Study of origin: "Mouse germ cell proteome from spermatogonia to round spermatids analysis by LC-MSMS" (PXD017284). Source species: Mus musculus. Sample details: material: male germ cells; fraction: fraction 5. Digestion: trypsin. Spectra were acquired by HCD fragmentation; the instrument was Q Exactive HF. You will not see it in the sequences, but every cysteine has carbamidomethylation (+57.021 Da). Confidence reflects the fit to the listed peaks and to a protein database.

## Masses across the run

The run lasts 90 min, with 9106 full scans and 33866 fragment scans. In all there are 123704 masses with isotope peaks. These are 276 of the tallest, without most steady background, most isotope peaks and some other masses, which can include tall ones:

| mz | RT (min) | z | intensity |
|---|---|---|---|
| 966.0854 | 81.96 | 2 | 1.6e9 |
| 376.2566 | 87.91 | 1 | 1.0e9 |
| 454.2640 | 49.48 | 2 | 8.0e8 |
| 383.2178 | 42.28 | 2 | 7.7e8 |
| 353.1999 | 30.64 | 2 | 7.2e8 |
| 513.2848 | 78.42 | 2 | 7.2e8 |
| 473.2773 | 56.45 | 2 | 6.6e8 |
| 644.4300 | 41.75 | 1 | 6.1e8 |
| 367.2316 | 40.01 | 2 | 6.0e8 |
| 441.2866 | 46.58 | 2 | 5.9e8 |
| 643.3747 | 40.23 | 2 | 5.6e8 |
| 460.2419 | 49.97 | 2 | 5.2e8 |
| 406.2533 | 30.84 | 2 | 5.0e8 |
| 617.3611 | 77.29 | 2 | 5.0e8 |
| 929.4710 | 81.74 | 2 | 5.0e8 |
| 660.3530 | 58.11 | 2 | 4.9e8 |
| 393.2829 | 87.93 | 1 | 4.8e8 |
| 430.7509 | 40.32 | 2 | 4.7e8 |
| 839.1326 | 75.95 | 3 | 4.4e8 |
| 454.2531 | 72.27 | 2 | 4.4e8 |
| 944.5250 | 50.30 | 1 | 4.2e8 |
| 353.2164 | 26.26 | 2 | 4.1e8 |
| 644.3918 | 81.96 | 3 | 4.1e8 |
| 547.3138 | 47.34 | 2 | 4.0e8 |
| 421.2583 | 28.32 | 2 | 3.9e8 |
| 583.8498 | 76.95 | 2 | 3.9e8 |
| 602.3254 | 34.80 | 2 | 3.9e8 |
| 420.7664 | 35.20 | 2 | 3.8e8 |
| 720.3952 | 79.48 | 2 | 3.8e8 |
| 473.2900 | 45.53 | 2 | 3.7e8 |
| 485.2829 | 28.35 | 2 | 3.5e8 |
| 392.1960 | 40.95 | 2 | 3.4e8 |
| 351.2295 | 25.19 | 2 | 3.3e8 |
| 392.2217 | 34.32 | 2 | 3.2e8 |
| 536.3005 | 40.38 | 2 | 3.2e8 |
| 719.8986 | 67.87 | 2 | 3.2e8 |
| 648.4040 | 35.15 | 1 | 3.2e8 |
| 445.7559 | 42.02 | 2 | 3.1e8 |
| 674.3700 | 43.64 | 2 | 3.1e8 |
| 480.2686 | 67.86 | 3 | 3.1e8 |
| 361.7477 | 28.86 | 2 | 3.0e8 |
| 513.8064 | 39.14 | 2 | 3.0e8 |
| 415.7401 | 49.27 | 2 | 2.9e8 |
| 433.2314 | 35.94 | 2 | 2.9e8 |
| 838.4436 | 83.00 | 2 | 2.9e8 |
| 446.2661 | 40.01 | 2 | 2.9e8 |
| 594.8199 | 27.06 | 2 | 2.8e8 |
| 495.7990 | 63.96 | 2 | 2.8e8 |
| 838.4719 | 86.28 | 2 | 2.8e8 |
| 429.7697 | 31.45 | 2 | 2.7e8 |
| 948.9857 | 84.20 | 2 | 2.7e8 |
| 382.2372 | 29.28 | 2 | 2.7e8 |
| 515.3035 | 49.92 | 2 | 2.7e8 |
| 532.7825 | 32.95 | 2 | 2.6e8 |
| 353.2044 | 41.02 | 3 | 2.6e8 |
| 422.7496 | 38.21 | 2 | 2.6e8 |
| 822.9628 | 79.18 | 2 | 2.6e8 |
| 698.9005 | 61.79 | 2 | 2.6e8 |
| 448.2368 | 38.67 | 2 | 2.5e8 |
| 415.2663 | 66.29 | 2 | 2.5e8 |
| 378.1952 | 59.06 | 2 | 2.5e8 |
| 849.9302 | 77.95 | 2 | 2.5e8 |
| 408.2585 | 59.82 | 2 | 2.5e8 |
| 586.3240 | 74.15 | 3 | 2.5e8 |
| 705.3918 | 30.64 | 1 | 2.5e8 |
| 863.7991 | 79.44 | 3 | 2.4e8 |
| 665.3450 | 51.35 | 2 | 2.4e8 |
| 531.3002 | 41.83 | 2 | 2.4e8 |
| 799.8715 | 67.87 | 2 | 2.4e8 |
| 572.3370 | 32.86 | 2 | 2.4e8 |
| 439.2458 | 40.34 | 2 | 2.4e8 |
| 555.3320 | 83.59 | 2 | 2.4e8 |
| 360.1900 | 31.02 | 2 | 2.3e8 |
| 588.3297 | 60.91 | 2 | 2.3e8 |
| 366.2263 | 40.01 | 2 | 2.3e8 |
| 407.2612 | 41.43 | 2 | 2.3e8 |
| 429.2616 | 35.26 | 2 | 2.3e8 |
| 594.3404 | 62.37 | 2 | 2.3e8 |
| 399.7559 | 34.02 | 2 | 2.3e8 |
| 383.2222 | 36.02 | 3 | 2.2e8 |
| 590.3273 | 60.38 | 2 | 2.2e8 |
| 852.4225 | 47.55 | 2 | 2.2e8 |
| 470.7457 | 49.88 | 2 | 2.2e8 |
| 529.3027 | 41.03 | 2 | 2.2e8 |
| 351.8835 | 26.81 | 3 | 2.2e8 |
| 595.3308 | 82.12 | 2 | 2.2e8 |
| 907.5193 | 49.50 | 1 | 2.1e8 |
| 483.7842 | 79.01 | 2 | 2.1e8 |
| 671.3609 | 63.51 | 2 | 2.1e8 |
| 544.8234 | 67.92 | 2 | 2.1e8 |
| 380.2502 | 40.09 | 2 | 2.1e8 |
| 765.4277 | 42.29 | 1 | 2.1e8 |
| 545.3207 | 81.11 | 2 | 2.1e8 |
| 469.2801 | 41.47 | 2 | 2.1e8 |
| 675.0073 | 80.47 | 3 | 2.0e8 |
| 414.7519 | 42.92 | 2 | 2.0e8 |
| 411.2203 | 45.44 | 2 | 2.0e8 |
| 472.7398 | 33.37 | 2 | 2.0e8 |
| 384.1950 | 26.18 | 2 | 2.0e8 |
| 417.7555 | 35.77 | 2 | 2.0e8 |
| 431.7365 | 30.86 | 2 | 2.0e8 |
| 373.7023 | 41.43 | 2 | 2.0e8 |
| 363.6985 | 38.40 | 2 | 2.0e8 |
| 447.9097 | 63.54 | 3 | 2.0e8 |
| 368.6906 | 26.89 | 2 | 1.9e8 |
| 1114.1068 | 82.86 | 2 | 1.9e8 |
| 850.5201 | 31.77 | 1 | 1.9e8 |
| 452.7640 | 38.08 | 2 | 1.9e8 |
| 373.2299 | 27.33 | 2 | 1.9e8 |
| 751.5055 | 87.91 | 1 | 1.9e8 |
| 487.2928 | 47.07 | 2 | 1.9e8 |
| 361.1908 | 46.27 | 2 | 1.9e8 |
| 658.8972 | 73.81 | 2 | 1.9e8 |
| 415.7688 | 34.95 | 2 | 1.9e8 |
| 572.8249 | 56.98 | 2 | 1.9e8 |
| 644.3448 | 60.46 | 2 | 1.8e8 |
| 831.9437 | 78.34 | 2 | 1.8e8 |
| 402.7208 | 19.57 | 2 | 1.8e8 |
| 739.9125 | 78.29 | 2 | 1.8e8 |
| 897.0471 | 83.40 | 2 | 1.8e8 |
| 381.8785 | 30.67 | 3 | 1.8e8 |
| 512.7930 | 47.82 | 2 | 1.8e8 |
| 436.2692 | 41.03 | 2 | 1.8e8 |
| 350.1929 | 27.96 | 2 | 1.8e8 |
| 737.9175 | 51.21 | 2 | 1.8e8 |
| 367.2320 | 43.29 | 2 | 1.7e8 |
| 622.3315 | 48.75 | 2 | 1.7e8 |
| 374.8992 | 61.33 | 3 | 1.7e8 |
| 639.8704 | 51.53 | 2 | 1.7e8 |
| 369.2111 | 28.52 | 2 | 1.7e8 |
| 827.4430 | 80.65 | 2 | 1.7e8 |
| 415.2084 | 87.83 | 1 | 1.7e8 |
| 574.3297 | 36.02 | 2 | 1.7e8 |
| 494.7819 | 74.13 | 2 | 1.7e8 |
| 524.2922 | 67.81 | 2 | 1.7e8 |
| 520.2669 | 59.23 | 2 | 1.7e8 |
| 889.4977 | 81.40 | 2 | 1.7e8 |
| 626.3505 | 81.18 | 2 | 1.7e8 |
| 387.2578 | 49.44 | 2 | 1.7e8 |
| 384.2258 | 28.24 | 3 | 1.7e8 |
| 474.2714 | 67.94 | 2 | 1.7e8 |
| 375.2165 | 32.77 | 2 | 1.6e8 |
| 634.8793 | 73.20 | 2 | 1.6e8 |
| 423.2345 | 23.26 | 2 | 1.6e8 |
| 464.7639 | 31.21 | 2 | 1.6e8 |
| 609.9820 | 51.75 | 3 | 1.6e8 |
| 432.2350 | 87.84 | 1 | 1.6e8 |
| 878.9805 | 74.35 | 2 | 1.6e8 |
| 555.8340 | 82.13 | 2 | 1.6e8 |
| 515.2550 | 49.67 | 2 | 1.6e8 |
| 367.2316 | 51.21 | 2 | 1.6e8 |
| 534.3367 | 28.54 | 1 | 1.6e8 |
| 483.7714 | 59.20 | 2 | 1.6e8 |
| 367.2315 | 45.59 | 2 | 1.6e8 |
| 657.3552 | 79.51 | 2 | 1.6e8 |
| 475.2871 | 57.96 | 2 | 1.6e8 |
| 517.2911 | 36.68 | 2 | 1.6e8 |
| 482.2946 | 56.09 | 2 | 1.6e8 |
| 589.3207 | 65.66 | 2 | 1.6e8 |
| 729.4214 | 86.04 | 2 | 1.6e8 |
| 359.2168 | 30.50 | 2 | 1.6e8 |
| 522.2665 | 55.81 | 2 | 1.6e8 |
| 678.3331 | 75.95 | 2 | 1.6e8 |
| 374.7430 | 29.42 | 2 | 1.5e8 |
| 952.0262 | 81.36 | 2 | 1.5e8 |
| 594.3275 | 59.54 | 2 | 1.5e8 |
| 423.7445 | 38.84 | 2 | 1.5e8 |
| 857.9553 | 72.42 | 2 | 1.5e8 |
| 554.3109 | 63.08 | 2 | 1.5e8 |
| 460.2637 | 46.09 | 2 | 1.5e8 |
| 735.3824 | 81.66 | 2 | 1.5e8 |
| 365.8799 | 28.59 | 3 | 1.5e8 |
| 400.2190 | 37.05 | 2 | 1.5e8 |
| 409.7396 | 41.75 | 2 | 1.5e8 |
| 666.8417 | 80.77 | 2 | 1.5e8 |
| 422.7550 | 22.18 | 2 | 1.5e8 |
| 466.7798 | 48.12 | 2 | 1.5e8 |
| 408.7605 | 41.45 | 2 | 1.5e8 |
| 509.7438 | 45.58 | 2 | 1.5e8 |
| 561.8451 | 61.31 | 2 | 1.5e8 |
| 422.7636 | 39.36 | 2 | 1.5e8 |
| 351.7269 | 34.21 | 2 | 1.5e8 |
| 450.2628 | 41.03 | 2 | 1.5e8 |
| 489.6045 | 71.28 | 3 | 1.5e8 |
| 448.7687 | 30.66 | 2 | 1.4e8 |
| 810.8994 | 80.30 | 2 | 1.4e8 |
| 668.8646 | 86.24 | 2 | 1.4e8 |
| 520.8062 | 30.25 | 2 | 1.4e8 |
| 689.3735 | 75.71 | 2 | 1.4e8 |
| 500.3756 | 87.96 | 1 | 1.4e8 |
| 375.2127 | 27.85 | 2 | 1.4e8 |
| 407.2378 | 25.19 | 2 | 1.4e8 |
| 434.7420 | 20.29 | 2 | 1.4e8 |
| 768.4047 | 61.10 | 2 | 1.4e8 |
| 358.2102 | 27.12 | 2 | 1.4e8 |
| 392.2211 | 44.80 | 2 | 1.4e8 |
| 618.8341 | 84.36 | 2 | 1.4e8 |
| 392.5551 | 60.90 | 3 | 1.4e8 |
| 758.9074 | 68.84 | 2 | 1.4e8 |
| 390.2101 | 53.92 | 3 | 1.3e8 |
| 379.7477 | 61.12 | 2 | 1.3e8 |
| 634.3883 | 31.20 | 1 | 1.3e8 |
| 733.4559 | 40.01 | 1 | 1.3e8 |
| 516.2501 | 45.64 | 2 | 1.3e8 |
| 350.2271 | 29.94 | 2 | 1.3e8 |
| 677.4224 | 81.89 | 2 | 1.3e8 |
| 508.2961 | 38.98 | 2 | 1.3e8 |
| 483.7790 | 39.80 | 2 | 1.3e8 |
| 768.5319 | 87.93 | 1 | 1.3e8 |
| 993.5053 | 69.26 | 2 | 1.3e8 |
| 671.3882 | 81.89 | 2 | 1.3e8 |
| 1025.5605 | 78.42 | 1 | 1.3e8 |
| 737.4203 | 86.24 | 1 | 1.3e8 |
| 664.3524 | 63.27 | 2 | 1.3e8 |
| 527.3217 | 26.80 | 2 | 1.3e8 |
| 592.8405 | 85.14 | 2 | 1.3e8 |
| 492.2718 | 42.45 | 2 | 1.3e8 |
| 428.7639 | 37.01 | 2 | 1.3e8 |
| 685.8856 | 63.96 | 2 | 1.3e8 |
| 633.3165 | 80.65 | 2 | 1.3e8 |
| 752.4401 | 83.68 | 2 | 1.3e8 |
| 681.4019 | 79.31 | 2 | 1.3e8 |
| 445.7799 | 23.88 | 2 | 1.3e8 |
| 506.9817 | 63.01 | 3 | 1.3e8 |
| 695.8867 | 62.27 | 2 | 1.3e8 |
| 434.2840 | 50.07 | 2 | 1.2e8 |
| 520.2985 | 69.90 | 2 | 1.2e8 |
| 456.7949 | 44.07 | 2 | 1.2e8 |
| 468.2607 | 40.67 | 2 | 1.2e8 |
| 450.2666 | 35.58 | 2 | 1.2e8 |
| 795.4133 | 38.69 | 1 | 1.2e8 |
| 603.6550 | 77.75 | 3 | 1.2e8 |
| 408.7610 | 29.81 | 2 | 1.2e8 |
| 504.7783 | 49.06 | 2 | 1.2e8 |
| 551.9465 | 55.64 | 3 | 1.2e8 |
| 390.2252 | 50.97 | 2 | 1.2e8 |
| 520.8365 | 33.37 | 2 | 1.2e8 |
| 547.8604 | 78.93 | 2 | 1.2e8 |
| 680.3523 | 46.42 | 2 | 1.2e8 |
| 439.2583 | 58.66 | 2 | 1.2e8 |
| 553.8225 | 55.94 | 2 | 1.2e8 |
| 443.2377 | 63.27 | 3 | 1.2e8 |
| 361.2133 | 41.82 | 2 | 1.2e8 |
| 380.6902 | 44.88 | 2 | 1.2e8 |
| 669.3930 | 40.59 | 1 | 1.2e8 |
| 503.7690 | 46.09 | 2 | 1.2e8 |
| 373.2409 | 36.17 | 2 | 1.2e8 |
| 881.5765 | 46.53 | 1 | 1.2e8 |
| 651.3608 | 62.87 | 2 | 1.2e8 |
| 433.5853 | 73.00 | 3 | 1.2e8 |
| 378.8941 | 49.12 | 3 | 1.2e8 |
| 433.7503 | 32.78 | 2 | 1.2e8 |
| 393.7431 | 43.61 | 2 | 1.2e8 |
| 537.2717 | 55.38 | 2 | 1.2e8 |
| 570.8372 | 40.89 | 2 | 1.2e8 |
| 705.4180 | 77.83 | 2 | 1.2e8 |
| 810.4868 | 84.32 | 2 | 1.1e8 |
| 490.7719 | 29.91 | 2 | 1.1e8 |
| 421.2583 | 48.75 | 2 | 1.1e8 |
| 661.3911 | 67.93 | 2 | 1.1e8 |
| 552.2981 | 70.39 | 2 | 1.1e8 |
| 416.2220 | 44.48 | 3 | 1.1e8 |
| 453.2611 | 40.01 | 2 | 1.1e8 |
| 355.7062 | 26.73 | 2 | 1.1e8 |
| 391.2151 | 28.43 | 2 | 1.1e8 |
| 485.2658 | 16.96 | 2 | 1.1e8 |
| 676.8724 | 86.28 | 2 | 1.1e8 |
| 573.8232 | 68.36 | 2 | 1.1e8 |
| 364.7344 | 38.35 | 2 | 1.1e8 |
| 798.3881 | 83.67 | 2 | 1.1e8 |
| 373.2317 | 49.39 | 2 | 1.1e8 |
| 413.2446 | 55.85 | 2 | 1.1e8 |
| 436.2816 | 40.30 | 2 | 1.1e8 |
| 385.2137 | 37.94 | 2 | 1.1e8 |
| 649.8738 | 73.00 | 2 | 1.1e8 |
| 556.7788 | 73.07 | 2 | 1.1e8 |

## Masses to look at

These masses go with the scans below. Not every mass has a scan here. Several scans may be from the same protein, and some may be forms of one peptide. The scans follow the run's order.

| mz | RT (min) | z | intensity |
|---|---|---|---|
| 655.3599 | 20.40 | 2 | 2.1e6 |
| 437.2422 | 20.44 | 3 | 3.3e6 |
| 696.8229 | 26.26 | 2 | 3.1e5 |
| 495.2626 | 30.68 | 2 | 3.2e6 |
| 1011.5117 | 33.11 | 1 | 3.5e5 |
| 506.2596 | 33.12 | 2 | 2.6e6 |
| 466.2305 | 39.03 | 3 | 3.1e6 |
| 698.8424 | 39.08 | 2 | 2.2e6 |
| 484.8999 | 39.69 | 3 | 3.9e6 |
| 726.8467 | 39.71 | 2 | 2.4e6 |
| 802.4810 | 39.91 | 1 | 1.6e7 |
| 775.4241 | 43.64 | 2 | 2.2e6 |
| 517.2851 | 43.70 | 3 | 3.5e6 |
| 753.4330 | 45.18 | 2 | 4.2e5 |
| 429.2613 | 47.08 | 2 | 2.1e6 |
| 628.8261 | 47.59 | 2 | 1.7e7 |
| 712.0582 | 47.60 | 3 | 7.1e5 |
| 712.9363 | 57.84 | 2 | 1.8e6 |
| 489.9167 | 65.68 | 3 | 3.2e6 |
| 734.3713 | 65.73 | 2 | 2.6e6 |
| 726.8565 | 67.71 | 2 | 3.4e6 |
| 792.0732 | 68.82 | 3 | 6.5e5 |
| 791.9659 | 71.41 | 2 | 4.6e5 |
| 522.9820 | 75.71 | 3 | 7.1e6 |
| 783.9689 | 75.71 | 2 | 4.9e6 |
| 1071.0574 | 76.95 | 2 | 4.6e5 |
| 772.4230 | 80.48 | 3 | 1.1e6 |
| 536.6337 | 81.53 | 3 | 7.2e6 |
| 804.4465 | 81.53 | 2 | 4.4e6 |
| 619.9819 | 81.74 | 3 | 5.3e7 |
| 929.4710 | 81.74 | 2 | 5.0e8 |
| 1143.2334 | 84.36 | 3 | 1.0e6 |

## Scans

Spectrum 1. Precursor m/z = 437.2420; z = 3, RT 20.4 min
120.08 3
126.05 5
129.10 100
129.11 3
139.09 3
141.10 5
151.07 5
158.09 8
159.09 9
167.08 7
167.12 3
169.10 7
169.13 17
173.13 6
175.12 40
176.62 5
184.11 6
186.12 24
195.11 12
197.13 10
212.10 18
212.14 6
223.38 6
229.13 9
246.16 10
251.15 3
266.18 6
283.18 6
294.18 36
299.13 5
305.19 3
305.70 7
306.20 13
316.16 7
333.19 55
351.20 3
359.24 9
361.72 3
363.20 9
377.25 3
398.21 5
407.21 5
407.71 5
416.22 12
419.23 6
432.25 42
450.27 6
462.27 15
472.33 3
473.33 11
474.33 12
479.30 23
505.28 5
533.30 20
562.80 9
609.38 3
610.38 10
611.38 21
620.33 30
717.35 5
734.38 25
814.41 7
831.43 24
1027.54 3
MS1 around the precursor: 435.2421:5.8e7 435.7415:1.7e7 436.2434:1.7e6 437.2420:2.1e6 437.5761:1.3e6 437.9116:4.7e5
Best candidate: GKPPVPNSTVSAR (near certain, 99%)
Annotated peaks: 129.11: Imm-R | 158.09: y(1)-NH3 | 167.12: internal PP-CO | 169.10: b(2)-NH3 | 169.13: internal PV-CO | 175.12: y(1) | 184.11: internal PN-CO | 186.12: b(2) | 195.11: internal PP | 197.13: internal PV | 212.10: internal PN | 229.13: y(2)-NH3 | 246.16: y(2) | 283.18: b(3) | 294.18: internal PPV | 299.13: internal PNS | 316.16: y(3)-NH3 | 333.19: y(3) | 363.20: b(4)-NH3 | 407.21: y(8)-H2O++ | 407.71: y(8)-NH3++ | 416.22: y(8)++ | 432.25: y(4) | 462.27: b(5)-NH3 | 479.30: b(5) | 533.30: y(5) | 562.80: y(11)++ | 620.33: y(6) | 717.35: y(7)-NH3 | 734.38: y(7) | 814.41: y(8)-NH3 | 831.43: y(8) | 1027.54: y(10)

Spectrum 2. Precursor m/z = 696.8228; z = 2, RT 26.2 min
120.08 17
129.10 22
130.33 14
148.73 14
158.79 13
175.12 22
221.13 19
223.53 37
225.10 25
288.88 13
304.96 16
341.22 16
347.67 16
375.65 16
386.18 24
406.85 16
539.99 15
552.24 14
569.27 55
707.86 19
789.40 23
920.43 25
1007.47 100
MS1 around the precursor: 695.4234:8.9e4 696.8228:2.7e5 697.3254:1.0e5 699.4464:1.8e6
Best candidate: TFHSMAYSHVGR (very likely, 90%)
Annotated peaks: 120.08: Imm-F | 175.12: y(1) | 221.13: a(2) | 225.10: internal HS | 386.18: b(3) | 789.40: y(7) | 920.43: y(8) | 1007.47: y(9)

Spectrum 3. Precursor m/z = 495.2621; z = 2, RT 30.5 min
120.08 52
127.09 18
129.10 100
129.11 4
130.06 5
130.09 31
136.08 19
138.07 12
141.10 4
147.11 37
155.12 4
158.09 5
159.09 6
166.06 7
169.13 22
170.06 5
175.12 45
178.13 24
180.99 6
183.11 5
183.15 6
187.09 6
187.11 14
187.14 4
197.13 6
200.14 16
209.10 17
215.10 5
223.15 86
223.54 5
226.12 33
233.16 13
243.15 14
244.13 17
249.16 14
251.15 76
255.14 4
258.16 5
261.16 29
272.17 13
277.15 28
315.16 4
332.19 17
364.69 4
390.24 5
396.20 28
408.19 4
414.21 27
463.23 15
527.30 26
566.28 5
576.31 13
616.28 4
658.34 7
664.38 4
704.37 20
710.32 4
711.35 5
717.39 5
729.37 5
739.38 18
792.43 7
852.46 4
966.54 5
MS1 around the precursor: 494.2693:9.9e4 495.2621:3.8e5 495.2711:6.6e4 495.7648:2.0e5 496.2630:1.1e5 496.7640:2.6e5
Best candidate: HLYLMANK (near certain, 99%)
Annotated peaks: 129.10: y(1)-H2O | 130.09: y(1)-NH3 | 136.08: Imm-Y | 147.11: y(1) | 223.15: a(2) | 243.15: y(2)-H2O | 244.13: y(2)-NH3 | 249.16: internal LY-CO | 251.15: b(2) | 255.14: b(4)-H2O++ | 261.16: y(2) | 277.15: internal LY | 315.16: y(3)-NH3 | 332.19: y(3) | 390.24: internal LYL | 396.20: b(3)-H2O | 408.19: internal YLM | 414.21: b(3) | 463.23: y(4) | 527.30: b(4) | 658.34: b(5) | 729.37: b(6) | 739.38: y(6) | 852.46: y(7)

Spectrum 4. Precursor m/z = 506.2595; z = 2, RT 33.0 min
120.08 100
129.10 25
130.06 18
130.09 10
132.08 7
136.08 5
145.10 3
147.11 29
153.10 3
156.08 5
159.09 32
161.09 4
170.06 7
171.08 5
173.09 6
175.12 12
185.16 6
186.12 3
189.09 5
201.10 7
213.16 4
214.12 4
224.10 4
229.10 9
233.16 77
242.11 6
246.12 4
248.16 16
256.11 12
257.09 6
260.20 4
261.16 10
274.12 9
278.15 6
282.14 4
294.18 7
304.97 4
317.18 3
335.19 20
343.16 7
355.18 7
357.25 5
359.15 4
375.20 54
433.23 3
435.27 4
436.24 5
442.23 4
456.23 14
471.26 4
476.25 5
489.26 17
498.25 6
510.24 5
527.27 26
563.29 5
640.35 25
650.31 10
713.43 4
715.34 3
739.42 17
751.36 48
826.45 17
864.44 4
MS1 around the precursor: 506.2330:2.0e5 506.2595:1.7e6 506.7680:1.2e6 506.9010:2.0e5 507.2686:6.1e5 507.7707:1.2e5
Best candidate: FITSSTPMK (near certain, 99%)
Annotated peaks: 120.08: Imm-F | 129.10: y(1)-H2O | 130.09: y(1)-NH3 | 147.11: y(1) | 161.09: internal TS-CO | 171.08: internal TS-H2O | 189.09: internal TS | 201.10: internal PM-CO | 229.10: internal PM | 233.16: a(2) | 261.16: b(2) | 278.15: y(2) | 282.14: y(5)++ | 375.20: y(3) | 476.25: y(4) | 563.29: y(5) | 650.31: y(6) | 751.36: y(7) | 864.44: y(8)

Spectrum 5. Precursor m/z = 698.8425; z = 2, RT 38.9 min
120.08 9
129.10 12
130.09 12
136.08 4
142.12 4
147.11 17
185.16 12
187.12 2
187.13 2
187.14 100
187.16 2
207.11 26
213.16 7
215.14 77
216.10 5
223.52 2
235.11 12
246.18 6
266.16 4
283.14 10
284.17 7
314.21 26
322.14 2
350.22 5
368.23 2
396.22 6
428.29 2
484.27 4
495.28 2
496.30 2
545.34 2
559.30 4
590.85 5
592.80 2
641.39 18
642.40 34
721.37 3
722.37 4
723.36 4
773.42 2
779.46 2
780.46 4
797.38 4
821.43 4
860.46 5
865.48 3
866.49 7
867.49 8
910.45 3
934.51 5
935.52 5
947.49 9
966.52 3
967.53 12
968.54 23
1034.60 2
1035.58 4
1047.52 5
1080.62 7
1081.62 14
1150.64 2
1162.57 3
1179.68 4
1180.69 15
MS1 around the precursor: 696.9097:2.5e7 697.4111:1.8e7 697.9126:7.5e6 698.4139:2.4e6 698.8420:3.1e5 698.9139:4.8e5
Best candidate: SFSQSSTLFQHK (near certain, 99%)
Annotated peaks: 120.08: Imm-F | 129.10: y(1)-H2O | 130.09: y(1)-NH3 | 147.11: y(1) | 207.11: a(2) | 235.11: b(2) | 266.16: y(2)-H2O | 284.17: y(2) | 322.14: b(3) | 559.30: y(4) | 773.42: y(6) | 860.46: y(7) | 947.49: y(8) | 1162.57: y(10)

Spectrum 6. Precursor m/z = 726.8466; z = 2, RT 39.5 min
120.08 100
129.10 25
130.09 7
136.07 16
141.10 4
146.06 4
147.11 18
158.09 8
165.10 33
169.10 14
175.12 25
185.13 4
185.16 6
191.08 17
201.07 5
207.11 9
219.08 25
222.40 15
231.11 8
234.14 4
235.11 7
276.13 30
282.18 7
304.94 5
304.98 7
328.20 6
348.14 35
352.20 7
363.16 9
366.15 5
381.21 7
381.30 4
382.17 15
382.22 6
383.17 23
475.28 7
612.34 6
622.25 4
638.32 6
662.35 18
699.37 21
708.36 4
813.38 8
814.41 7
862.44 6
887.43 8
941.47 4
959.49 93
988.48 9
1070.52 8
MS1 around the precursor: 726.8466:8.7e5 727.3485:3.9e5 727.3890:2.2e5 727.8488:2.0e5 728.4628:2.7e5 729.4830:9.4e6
Best candidate: MSFQPYSHSQLK (near certain, 99%)
Annotated peaks: 120.08: Imm-F | 129.10: y(1)-H2O | 130.09: y(1)-NH3 | 136.07: Imm-Y | 147.11: y(1) | 191.08: a(2) | 201.07: b(2)-H2O | 207.11: internal SF-CO | 219.08: b(2) | 235.11: internal SF | 276.13: internal FQ | 348.14: b(3)-H2O | 363.16: internal SFQ | 366.15: b(3) | 475.28: y(4) | 612.34: y(5) | 699.37: y(6) | 862.44: y(7) | 941.47: y(8)-H2O | 959.49: y(8) | 1070.52: y(9)-NH3

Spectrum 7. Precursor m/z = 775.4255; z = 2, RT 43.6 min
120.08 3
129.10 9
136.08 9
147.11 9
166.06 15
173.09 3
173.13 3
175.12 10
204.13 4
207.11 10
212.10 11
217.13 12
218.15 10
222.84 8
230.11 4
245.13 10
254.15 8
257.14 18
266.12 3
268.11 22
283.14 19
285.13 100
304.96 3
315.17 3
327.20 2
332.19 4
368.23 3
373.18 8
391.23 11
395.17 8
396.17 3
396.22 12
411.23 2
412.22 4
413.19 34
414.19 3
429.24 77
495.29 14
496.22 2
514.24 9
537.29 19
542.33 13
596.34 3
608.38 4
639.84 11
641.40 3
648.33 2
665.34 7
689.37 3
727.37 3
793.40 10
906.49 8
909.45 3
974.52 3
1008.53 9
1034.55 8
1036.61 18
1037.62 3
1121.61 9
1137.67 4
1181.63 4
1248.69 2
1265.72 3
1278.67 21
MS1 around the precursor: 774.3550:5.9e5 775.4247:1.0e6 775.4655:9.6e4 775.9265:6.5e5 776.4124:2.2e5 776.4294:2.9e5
Best candidate: FHQTPANIVIPNAK (near certain, 99%)
Annotated peaks: 120.08: Imm-F | 129.10: y(1)-H2O | 147.11: y(1) | 212.10: internal PN | 218.15: y(2) | 230.11: internal QT | 257.14: a(2) | 266.12: internal HQ | 283.14: internal PAN | 285.13: b(2) | 315.17: y(3)-NH3 | 327.20: internal NIV | 332.19: y(3) | 396.17: b(3)-NH3 | 396.22: internal PANI | 411.23: y(4)-H2O | 412.22: y(4)-NH3 | 413.19: b(3) | 429.24: y(4) | 495.29: internal PANIV | 496.22: b(4)-H2O | 514.24: b(4) | 542.33: y(5) | 641.40: y(6) | 909.45: b(8) | 1008.53: b(9) | 1036.61: y(10) | 1121.61: b(10) | 1137.67: y(11) | 1248.69: y(12)-NH3 | 1265.72: y(12)

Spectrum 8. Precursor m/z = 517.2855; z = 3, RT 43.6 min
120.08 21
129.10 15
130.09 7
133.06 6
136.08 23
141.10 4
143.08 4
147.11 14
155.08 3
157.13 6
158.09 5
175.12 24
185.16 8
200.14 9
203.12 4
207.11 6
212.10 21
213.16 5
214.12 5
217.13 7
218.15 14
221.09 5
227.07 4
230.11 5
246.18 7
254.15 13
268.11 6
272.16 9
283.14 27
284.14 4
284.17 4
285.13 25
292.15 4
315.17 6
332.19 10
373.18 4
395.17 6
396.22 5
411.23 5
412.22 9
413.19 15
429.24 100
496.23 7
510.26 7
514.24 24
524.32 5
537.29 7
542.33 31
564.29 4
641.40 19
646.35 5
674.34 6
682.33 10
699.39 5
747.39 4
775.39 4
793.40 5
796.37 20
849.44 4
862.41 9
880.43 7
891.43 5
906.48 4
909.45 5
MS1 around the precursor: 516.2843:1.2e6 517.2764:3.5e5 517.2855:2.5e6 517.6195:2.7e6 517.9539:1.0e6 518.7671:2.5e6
Same neutral mass as scan 7, at another charge and at about the same time. The peaks in common include scan 7's b(4), b(8), y(1), y(2), y(3), y(4), y(5) and y(6).
Best candidate: FHQTPANIVIPNAK (near certain, 99%)
Annotated peaks: 120.08: Imm-F | 129.10: y(1)-H2O | 130.09: y(1)-NH3 | 147.11: y(1) | 185.16: internal IV-CO | 200.14: y(2)-H2O | 212.10: internal PN | 213.16: internal IV | 218.15: y(2) | 230.11: internal QT | 283.14: internal PAN | 285.13: b(2) | 315.17: y(3)-NH3 | 332.19: y(3) | 396.22: internal PANI | 411.23: y(4)-H2O | 412.22: y(4)-NH3 | 413.19: b(3) | 429.24: y(4) | 496.23: b(4)-H2O | 514.24: b(4) | 542.33: y(5) | 641.40: y(6) | 682.33: b(6) | 796.37: b(7) | 891.43: b(8)-H2O | 909.45: b(8)

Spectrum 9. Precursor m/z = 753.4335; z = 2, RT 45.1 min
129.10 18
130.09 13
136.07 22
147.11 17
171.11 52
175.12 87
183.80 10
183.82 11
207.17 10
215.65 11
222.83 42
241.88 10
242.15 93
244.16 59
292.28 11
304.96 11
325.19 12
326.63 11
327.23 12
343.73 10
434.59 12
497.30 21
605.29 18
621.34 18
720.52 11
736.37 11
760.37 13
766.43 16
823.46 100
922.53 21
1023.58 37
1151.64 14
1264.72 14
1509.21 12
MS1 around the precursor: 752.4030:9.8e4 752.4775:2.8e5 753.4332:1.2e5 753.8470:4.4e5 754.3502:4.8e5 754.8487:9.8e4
Best candidate: VAALQTVGPTAGPVPK (near certain, 99%)
Annotated peaks: 129.10: y(1)-H2O | 130.09: y(1)-NH3 | 147.11: y(1) | 171.11: b(2) | 242.15: b(3) | 244.16: y(2) | 325.19: internal AGPV | 497.30: y(5) | 823.46: y(9) | 922.53: y(10) | 1023.58: y(11) | 1151.64: y(12) | 1264.72: y(13)

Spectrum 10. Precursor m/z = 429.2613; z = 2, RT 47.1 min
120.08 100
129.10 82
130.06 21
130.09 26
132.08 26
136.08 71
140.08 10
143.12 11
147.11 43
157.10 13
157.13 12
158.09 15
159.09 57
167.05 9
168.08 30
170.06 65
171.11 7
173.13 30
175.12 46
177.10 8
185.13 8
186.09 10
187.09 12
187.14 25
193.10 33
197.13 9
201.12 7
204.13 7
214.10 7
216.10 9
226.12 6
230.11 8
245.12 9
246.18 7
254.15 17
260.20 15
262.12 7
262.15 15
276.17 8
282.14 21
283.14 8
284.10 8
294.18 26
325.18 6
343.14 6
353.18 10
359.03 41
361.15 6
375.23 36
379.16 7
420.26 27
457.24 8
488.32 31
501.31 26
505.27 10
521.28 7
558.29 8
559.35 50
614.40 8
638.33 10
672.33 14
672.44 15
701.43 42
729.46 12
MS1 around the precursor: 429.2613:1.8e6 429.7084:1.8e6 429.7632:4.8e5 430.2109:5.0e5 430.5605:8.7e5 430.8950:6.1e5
Best candidate: QGIALLSR (near certain, 99%)
Annotated peaks: 158.09: a(2) | 168.08: b(2)-H2O | 175.12: y(1) | 186.09: b(2) | 245.12: y(2)-NH3 | 262.15: y(2) | 282.14: b(3)-NH3 | 353.18: b(4)-NH3 | 375.23: y(3) | 420.26: p-H2O++ | 488.32: y(4) | 559.35: y(5) | 672.44: y(6) | 729.46: y(7)

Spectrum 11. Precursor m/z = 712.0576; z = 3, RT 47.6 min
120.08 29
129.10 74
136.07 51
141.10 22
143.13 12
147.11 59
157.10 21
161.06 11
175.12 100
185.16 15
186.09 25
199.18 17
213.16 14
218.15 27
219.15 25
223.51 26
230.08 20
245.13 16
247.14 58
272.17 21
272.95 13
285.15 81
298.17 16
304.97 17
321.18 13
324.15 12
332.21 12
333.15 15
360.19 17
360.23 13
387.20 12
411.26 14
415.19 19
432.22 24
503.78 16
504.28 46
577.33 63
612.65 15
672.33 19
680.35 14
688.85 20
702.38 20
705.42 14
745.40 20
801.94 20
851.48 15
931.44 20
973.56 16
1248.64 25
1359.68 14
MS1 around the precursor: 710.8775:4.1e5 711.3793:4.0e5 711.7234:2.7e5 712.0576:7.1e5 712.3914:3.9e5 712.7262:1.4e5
Best candidate: VGQFVLIQGEDNKKPYVAK via the M+1 peak (near certain, 99%)
Annotated peaks: 120.08: Imm-F | 129.10: a(2) | 136.07: Imm-Y | 147.11: y(1) | 157.10: b(2) | 185.16: internal VL-CO | 186.09: internal GQ | 213.16: internal VL | 218.15: y(2) | 219.15: internal FV-CO | 247.14: internal FV | 285.15: b(3) | 333.15: internal GQF | 360.19: internal PYV | 415.19: b(4)-NH3 | 432.22: b(4) | 577.33: y(5) | 680.35: y(12)-NH3++ | 688.85: y(12)++ | 705.42: y(6) | 745.40: y(13)++ | 801.94: y(14)++ | 851.48: y(15)++ | 1248.64: y(11) | 1359.68: y(12)-NH3

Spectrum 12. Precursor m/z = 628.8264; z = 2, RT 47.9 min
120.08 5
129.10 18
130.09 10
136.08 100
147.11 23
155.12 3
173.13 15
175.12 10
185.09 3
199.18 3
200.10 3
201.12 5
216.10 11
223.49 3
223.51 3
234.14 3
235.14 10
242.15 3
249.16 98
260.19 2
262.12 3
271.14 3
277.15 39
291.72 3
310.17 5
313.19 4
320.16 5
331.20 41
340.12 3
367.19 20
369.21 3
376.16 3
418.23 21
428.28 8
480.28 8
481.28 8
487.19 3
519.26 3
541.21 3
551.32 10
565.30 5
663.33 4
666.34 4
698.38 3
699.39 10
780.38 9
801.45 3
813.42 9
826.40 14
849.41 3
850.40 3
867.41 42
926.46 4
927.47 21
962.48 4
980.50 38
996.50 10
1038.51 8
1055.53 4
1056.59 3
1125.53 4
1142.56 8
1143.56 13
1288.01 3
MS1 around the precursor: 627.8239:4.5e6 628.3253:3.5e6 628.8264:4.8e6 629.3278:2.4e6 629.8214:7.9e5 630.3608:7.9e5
Best candidate: IYISNTFSPSK (near certain, 99%)
Annotated peaks: 120.08: Imm-F | 129.10: y(1)-H2O | 130.09: y(1)-NH3 | 136.08: Imm-Y | 147.11: y(1) | 173.13: internal IS-CO | 185.09: internal SP | 201.12: internal IS | 216.10: internal NT | 234.14: y(2) | 249.16: a(2) | 277.15: b(2) | 313.19: y(3)-H2O | 331.20: y(3) | 418.23: y(4) | 565.30: y(5) | 666.34: y(6) | 780.38: y(7) | 849.41: y(8)-H2O | 850.40: y(8)-NH3 | 867.41: y(8) | 926.46: b(8) | 962.48: y(9)-H2O | 980.50: y(9) | 1143.56: y(10)

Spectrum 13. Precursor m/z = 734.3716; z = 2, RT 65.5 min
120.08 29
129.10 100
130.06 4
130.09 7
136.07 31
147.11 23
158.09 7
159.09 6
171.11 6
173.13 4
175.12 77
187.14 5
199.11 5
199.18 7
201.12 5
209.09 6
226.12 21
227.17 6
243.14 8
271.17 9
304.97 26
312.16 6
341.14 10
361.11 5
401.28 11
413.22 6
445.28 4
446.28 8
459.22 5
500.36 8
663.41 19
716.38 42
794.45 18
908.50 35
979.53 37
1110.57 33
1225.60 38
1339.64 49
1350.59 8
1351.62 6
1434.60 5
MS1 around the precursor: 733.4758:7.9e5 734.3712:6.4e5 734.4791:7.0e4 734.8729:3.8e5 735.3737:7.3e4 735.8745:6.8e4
Best candidate: KNDMANMYVLLR (near certain, 99%)
Annotated peaks: 136.07: Imm-Y | 158.09: y(1)-NH3 | 175.12: y(1) | 199.18: internal LL-CO | 226.12: b(2)-NH3 | 227.17: internal LL | 243.14: b(2) | 271.17: y(2)-NH3 | 341.14: b(3)-NH3 | 401.28: y(3) | 500.36: y(4) | 663.41: y(5) | 794.45: y(6) | 908.50: y(7) | 979.53: y(8) | 1110.57: y(9) | 1225.60: y(10) | 1339.64: y(11)

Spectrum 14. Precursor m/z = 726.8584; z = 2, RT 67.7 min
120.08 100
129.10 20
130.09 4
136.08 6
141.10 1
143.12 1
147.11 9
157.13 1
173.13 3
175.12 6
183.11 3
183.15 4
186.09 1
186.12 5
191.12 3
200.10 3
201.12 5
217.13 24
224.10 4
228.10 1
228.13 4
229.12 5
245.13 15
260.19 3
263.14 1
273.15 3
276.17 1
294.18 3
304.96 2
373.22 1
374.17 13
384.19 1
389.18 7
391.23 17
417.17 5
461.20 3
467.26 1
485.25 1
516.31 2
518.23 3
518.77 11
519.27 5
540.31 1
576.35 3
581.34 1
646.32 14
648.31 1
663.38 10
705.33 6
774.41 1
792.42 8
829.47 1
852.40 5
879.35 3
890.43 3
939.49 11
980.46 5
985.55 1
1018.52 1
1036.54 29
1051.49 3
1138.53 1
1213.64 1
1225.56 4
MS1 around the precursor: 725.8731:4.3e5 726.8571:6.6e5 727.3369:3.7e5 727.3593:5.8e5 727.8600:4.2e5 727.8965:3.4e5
Best candidate: [-17.0265]-QSAFPFESGKPFK (near certain, 99%)
Annotated peaks: 120.08: Imm-F | 129.10: y(1)-H2O | 130.09: y(1)-NH3 | 147.11: y(1) | 186.12: internal GK | 217.13: internal FP-CO | 245.13: internal FP | 273.15: internal SGK | 276.17: y(2)-H2O | 294.18: y(2) | 373.22: y(3)-H2O | 374.17: internal PFE | 389.18: a(4) | 391.23: y(3) | 417.17: b(4) | 461.20: internal PFES | 518.77: y(9)++ | 576.35: y(5) | 646.32: internal PFESGK | 663.38: y(6) | 774.41: y(7)-H2O | 792.42: y(7) | 939.49: y(8) | 1018.52: y(9)-H2O | 1036.54: y(9)

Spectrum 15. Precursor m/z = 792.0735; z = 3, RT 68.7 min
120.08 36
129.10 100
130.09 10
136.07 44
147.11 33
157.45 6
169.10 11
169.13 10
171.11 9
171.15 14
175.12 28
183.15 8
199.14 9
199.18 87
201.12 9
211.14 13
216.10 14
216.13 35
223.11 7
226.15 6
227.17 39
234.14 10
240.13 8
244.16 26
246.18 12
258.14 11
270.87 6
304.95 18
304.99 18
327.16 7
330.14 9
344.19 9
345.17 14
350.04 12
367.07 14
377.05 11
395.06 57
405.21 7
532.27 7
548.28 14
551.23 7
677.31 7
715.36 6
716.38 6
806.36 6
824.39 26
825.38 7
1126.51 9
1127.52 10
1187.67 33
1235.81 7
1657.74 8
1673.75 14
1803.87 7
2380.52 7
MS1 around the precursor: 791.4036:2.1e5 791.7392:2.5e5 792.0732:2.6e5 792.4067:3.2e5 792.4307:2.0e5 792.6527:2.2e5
Best candidate: LLSGLSKPVTSYSNTFEWQSK via the M+2 peak (very likely, 90%)
Annotated peaks: 120.08: Imm-F | 129.10: y(1)-H2O | 130.09: y(1)-NH3 | 136.07: Imm-Y | 147.11: y(1) | 171.11: internal GL | 199.18: a(2) | 201.12: internal LS | 216.10: internal NT | 216.13: y(2)-H2O | 226.15: internal KP | 227.17: b(2) | 234.14: y(2) | 240.13: internal LSG-H2O | 258.14: internal LSG | 344.19: y(3)-H2O | 345.17: y(3)-NH3 | 548.28: y(4) | 677.31: y(5) | 824.39: y(6) | 1126.51: y(9) | 1127.52: y(9) M+1 | 1673.75: y(14)

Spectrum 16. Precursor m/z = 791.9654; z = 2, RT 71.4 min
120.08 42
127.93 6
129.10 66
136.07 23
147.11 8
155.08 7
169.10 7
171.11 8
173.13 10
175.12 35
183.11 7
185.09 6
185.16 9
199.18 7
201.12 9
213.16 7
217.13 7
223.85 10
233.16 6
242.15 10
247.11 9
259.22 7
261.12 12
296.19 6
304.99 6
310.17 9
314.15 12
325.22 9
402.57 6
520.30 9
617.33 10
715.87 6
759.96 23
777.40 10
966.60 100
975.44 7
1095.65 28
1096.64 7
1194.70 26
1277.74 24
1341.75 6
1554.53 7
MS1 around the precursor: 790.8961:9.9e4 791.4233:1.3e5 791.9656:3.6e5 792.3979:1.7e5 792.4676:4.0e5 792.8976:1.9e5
Best candidate: KLM[+15.9949]VEPLQNILIR (very likely, 90%)
Annotated peaks: 175.12: y(1) | 325.22: b(3)-CH4SO | 617.33: b(5) | 759.96: p-CH4SO++ | 966.60: y(8) | 1095.65: y(9) | 1277.74: y(11)-CH4SO | 1341.75: y(11)

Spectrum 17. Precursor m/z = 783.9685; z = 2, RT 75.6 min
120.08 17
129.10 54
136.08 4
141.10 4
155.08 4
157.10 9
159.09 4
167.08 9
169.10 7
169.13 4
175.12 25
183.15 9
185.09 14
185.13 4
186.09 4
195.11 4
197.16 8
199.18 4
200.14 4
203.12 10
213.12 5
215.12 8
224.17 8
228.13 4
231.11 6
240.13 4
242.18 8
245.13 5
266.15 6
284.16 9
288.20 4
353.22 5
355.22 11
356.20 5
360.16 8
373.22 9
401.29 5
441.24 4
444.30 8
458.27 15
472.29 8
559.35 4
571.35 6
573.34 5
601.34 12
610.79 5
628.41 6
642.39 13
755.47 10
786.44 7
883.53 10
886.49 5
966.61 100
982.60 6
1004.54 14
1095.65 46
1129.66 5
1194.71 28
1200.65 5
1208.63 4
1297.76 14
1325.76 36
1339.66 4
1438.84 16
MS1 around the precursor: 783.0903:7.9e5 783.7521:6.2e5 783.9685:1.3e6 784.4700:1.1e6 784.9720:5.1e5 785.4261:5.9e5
Compared with scan 16, this peptide measures about 15.99 Da lighter. The peaks in common include that scan's y(1), y(8) and y(9). Shifted by that mass: that scan's b(5) to 601.34, y(11) to 1325.76.
Best candidate: KLMVEPLQNILIR (near certain, 99%)
Annotated peaks: 175.12: y(1) | 200.14: internal NI-CO | 203.12: internal MV-CO | 224.17: b(2)-H2O | 228.13: internal NI | 231.11: internal MV | 242.18: b(2) | 245.13: internal LM | 288.20: y(2) | 355.22: b(3)-H2O | 356.20: b(3)-NH3 | 360.16: internal MVE | 373.22: b(3) | 401.29: y(3) | 444.30: a(4) | 472.29: b(4) | 573.34: a(5) | 601.34: b(5) | 628.41: y(5) | 966.61: y(8) | 1095.65: y(9) | 1194.71: y(10) | 1325.76: y(11) | 1438.84: y(12)

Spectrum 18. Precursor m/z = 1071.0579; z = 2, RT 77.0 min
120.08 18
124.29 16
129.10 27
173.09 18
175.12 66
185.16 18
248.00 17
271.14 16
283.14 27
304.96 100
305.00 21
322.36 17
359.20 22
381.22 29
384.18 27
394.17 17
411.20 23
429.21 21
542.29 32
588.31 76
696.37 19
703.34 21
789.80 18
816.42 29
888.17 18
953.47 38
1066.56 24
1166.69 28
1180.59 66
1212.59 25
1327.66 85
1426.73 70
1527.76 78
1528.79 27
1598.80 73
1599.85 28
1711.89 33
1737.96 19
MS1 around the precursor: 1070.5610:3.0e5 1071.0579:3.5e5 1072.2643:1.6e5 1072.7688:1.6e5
Best candidate: AAQSALATVFNLHLDQTPSR via the M+1 peak (near certain, 99%)
Annotated peaks: 120.08: Imm-F | 173.09: internal AT | 175.12: y(1) | 271.14: b(3) | 359.20: y(3) | 411.20: b(5)-H2O | 429.21: b(5) | 542.29: b(6) | 588.31: y(5) | 696.37: b(8)-H2O | 703.34: y(6) | 816.42: y(7) | 953.47: y(8) | 1066.56: y(9) | 1180.59: y(10) | 1327.66: y(11) | 1426.73: y(12) | 1527.76: y(13) | 1598.80: y(14) | 1711.89: y(15)

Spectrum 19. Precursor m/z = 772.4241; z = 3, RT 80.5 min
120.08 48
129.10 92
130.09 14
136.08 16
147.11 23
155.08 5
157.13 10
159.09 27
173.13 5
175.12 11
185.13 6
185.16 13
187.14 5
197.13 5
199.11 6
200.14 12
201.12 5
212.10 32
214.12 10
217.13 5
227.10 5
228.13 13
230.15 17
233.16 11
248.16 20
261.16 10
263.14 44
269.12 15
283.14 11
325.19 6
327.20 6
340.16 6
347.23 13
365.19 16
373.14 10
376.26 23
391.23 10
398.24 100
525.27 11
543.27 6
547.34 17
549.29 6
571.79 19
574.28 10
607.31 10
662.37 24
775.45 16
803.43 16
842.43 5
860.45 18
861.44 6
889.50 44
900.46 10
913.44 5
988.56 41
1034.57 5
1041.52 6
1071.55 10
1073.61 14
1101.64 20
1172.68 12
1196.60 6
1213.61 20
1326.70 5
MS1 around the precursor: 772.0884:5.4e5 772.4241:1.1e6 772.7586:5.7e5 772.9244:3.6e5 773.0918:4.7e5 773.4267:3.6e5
Best candidate: unknown

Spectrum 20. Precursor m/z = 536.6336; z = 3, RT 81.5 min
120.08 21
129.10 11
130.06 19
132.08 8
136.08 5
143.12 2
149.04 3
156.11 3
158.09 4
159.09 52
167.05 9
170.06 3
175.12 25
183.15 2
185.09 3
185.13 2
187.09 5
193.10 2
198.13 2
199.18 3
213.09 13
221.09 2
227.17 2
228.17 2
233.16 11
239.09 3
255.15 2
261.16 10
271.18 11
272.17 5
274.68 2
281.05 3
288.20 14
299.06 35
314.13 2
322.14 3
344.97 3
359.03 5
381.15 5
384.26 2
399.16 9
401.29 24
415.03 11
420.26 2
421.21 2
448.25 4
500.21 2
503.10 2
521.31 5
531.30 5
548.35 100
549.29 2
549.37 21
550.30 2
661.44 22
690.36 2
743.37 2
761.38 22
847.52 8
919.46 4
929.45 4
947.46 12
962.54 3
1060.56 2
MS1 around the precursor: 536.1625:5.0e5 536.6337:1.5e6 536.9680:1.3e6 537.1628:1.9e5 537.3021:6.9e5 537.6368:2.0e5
Best candidate: KVGYTPDWIFLLR (near certain, 99%)
Annotated peaks: 120.08: Imm-F | 136.08: Imm-Y | 158.09: y(1)-NH3 | 159.09: Imm-W | 175.12: y(1) | 185.09: internal PD-CO | 193.10: internal GY-CO | 199.18: internal LL-CO | 213.09: internal PD | 221.09: internal GY | 227.17: internal LL | 228.17: b(2) | 233.16: internal IF-CO | 261.16: internal IF | 271.18: y(2)-NH3 | 274.68: y(4)++ | 288.20: y(2) | 314.13: internal TPD | 322.14: internal GYT | 384.26: y(3)-NH3 | 399.16: internal PDW | 401.29: y(3) | 420.26: a(4) | 421.21: internal VGYT | 448.25: b(4) | 500.21: internal TPDW | 548.35: y(4) | 661.44: y(5) | 743.37: b(7)-H2O | 761.38: b(7) | 847.52: y(6) | 919.46: a(8) | 929.45: b(8)-H2O | 947.46: b(8) | 962.54: y(7)

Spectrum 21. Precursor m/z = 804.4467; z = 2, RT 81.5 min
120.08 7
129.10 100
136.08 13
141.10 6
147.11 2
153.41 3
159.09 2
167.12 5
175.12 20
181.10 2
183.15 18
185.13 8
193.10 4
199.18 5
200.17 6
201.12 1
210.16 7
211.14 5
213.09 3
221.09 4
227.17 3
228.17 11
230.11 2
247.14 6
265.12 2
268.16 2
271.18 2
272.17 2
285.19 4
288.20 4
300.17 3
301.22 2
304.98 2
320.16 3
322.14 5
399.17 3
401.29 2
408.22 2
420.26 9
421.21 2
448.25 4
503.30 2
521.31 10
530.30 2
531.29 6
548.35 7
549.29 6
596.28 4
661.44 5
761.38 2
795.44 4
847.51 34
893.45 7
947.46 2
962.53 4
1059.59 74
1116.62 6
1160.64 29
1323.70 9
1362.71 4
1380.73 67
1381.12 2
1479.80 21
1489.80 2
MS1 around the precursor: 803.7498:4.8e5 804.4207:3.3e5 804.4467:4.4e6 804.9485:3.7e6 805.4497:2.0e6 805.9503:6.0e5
The same neutral mass as scan 20, in a different charge state and at about the same time. Recurring here: scan 20's b(8), y(1), y(2), y(3), y(4), y(5), y(6) and y(7).
Best candidate: KVGYTPDWIFLLR (near certain, 99%)
Annotated peaks: 120.08: Imm-F | 136.08: Imm-Y | 159.09: Imm-W | 175.12: y(1) | 193.10: internal GY-CO | 199.18: internal LL-CO | 200.17: a(2) | 210.16: b(2)-H2O | 211.14: b(2)-NH3 | 213.09: internal PD | 221.09: internal GY | 227.17: internal LL | 228.17: b(2) | 265.12: internal YT | 268.16: b(3)-NH3 | 271.18: y(2)-NH3 | 272.17: internal WI-CO | 285.19: b(3) | 288.20: y(2) | 300.17: internal WI | 320.16: internal VGY | 322.14: internal GYT | 399.17: internal PDW | 401.29: y(3) | 420.26: a(4) | 421.21: internal VGYT | 448.25: b(4) | 530.30: y(8)++ | 531.29: b(5)-H2O | 548.35: y(4) | 661.44: y(5) | 761.38: b(7) | 795.44: p-H2O++ | 847.51: y(6) | 947.46: b(8) | 962.53: y(7) | 1059.59: y(8) | 1160.64: y(9) | 1323.70: y(10) | 1362.71: y(11)-H2O | 1380.73: y(11) | 1479.80: y(12)

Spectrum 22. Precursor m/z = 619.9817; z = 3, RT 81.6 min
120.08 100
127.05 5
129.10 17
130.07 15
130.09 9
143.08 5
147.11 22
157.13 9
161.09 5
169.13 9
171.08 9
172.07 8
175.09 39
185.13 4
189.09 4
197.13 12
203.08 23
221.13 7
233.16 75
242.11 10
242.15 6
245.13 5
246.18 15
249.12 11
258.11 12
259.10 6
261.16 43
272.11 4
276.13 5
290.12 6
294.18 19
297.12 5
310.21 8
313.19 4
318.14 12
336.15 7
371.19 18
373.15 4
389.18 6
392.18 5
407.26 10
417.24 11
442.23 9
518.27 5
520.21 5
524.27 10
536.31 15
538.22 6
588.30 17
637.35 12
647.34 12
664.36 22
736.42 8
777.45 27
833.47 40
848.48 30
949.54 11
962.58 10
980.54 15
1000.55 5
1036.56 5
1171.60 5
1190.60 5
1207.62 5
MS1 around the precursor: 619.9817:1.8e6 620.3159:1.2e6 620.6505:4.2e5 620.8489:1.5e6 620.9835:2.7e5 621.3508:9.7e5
Best candidate: MASTFIGNSTAIQELFK (very likely, 95%)
Annotated peaks: 120.08: Imm-F | 129.10: y(1)-H2O | 130.09: y(1)-NH3 | 147.11: y(1) | 157.13: internal AI-CO | 161.09: internal ST-CO | 171.08: internal ST-H2O | 172.07: internal GN | 175.09: a(2) | 185.13: internal AI | 189.09: internal ST | 203.08: b(2) | 221.13: internal TF-CO | 233.16: internal FI-CO | 249.12: internal TF | 258.11: internal QE | 259.10: internal GNS | 261.16: internal FI | 272.11: b(3)-H2O | 290.12: b(3) | 294.18: y(2) | 313.19: internal AIQ | 318.14: internal STF-H2O | 336.15: internal STF | 371.19: internal IQE | 373.15: b(4)-H2O | 407.26: y(3) | 442.23: internal AIQE | 536.31: y(4) | 647.34: y(5)-NH3 | 664.36: y(5) | 777.45: y(6) | 848.48: y(7) | 949.54: y(8) | 1036.56: y(9) | 1190.60: y(11)-NH3 | 1207.62: y(11)

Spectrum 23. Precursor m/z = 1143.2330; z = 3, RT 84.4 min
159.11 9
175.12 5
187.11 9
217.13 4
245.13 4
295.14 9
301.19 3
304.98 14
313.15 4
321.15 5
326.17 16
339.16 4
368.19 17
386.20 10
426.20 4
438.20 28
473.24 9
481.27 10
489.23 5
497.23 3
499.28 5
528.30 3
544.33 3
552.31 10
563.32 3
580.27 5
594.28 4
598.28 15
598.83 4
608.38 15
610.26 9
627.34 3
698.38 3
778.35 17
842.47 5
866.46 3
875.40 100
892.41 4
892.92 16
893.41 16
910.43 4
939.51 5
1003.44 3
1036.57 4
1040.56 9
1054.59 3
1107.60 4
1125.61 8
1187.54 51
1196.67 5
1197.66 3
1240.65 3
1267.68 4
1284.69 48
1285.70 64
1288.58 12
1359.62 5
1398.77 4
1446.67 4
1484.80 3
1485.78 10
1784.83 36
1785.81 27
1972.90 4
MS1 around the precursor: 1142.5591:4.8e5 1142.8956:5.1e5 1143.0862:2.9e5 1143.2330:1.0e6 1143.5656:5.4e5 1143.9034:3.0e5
Best candidate: SVAGALAQTLAAAAASVSTPGPSSATPSQPPATCSSR via the M+2 peak (near certain, 99%)
Annotated peaks: 159.11: a(2) | 175.12: y(1) | 187.11: b(2) | 245.13: y(2)-NH3 | 295.14: internal PSQ-H2O | 313.15: internal PSQ | 339.16: internal PGPS | 368.19: b(5)-H2O | 386.20: b(5) | 426.20: internal PGPSS | 438.20: y(8)++ | 481.27: b(6)-H2O | 497.23: internal PGPSSA | 499.28: b(6) | 552.31: b(7)-H2O | 594.28: y(11)++ | 610.26: y(5) | 698.38: b(8) | 778.35: y(7) | 875.40: y(8) | 892.92: y(18)++ | 1003.44: y(9) | 1036.57: b(12)-H2O | 1054.59: b(12) | 1107.60: b(13)-H2O | 1125.61: b(13) | 1187.54: y(11) | 1196.67: b(14) | 1267.68: b(15) | 1288.58: y(12) | 1359.62: y(13) | 1446.67: y(14) | 1784.83: y(18) | 1972.90: y(20)

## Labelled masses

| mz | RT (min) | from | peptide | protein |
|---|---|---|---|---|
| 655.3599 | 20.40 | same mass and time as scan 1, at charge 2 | GKPPVPNSTVSAR | Tcof1 |
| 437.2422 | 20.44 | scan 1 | GKPPVPNSTVSAR | Tcof1 |
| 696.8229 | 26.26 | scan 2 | TFHSMAYSHVGR | Fbh1 |
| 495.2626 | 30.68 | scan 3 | HLYLMANK | Thnsl1 |
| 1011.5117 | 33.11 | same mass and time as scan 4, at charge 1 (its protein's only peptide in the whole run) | FITSSTPMK | Foxred1 (rests on one peptide) |
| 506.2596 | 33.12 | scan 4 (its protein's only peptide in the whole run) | FITSSTPMK | Foxred1 (rests on one peptide) |
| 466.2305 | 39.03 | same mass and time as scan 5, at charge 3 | SFSQSSTLFQHK | Znf22 |
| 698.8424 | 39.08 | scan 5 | SFSQSSTLFQHK | Znf22 |
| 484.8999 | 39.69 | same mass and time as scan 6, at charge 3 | MSFQPYSHSQLK | Orc1 |
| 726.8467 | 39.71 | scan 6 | MSFQPYSHSQLK | Orc1 |
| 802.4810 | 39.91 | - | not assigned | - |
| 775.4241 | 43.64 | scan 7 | FHQTPANIVIPNAK | Orc1 |
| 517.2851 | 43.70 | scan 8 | FHQTPANIVIPNAK | Orc1 |
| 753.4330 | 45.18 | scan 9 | VAALQTVGPTAGPVPK | Kiaa2013 |
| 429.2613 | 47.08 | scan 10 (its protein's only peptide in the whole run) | QGIALLSR | Snx30 (rests on one peptide) |
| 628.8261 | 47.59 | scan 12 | IYISNTFSPSK | Smarcd2 |
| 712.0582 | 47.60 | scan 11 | VGQFVLIQGEDNKKPYVAK via the M+1 peak | Orc1 |
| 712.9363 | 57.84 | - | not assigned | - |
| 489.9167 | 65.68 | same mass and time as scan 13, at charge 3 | KNDMANMYVLLR | Cul2 |
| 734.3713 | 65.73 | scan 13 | KNDMANMYVLLR | Cul2 |
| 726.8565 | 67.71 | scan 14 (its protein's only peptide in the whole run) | [-17.0265]-QSAFPFESGKPFK | Lgals3 (rests on one peptide) |
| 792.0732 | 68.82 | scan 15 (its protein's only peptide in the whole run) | LLSGLSKPVTSYSNTFEWQSK via the M+2 peak | Bub1 (rests on one peptide) |
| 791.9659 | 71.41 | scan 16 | KLM[+15.9949]VEPLQNILIR | Cul2 |
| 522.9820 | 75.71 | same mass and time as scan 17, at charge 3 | KLMVEPLQNILIR | Cul2 |
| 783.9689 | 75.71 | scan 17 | KLMVEPLQNILIR | Cul2 |
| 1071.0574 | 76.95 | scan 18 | AAQSALATVFNLHLDQTPSR via the M+1 peak | Adarb1 |
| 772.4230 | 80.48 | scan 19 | not assigned | - |
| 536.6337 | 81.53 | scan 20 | KVGYTPDWIFLLR | Cltc |
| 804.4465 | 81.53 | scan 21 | KVGYTPDWIFLLR | Cltc |
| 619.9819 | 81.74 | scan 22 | MASTFIGNSTAIQELFK | Tubb6 |
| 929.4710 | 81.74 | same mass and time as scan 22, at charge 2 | MASTFIGNSTAIQELFK | Tubb6 |
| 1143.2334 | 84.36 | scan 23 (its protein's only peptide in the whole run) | SVAGALAQTLAAAAASVSTPGPSSATPSQPPATCSSR via the M+2 peak | Tsc22d2 (rests on one peptide) |

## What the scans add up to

- Scans 6, 7, 8 and 11: 3 peptides of Origin recognition complex subunit 1 (Orc1, Q9Z1N2). These scans cover residues 48-66, 219-232 and 655-666 of its 840 residues.
- Scans 13, 16 and 17: 2 peptides of Cullin-2 (Cul2, Q9D4H8). These scans cover residues 149-161 and 291-302 of its 745 residues.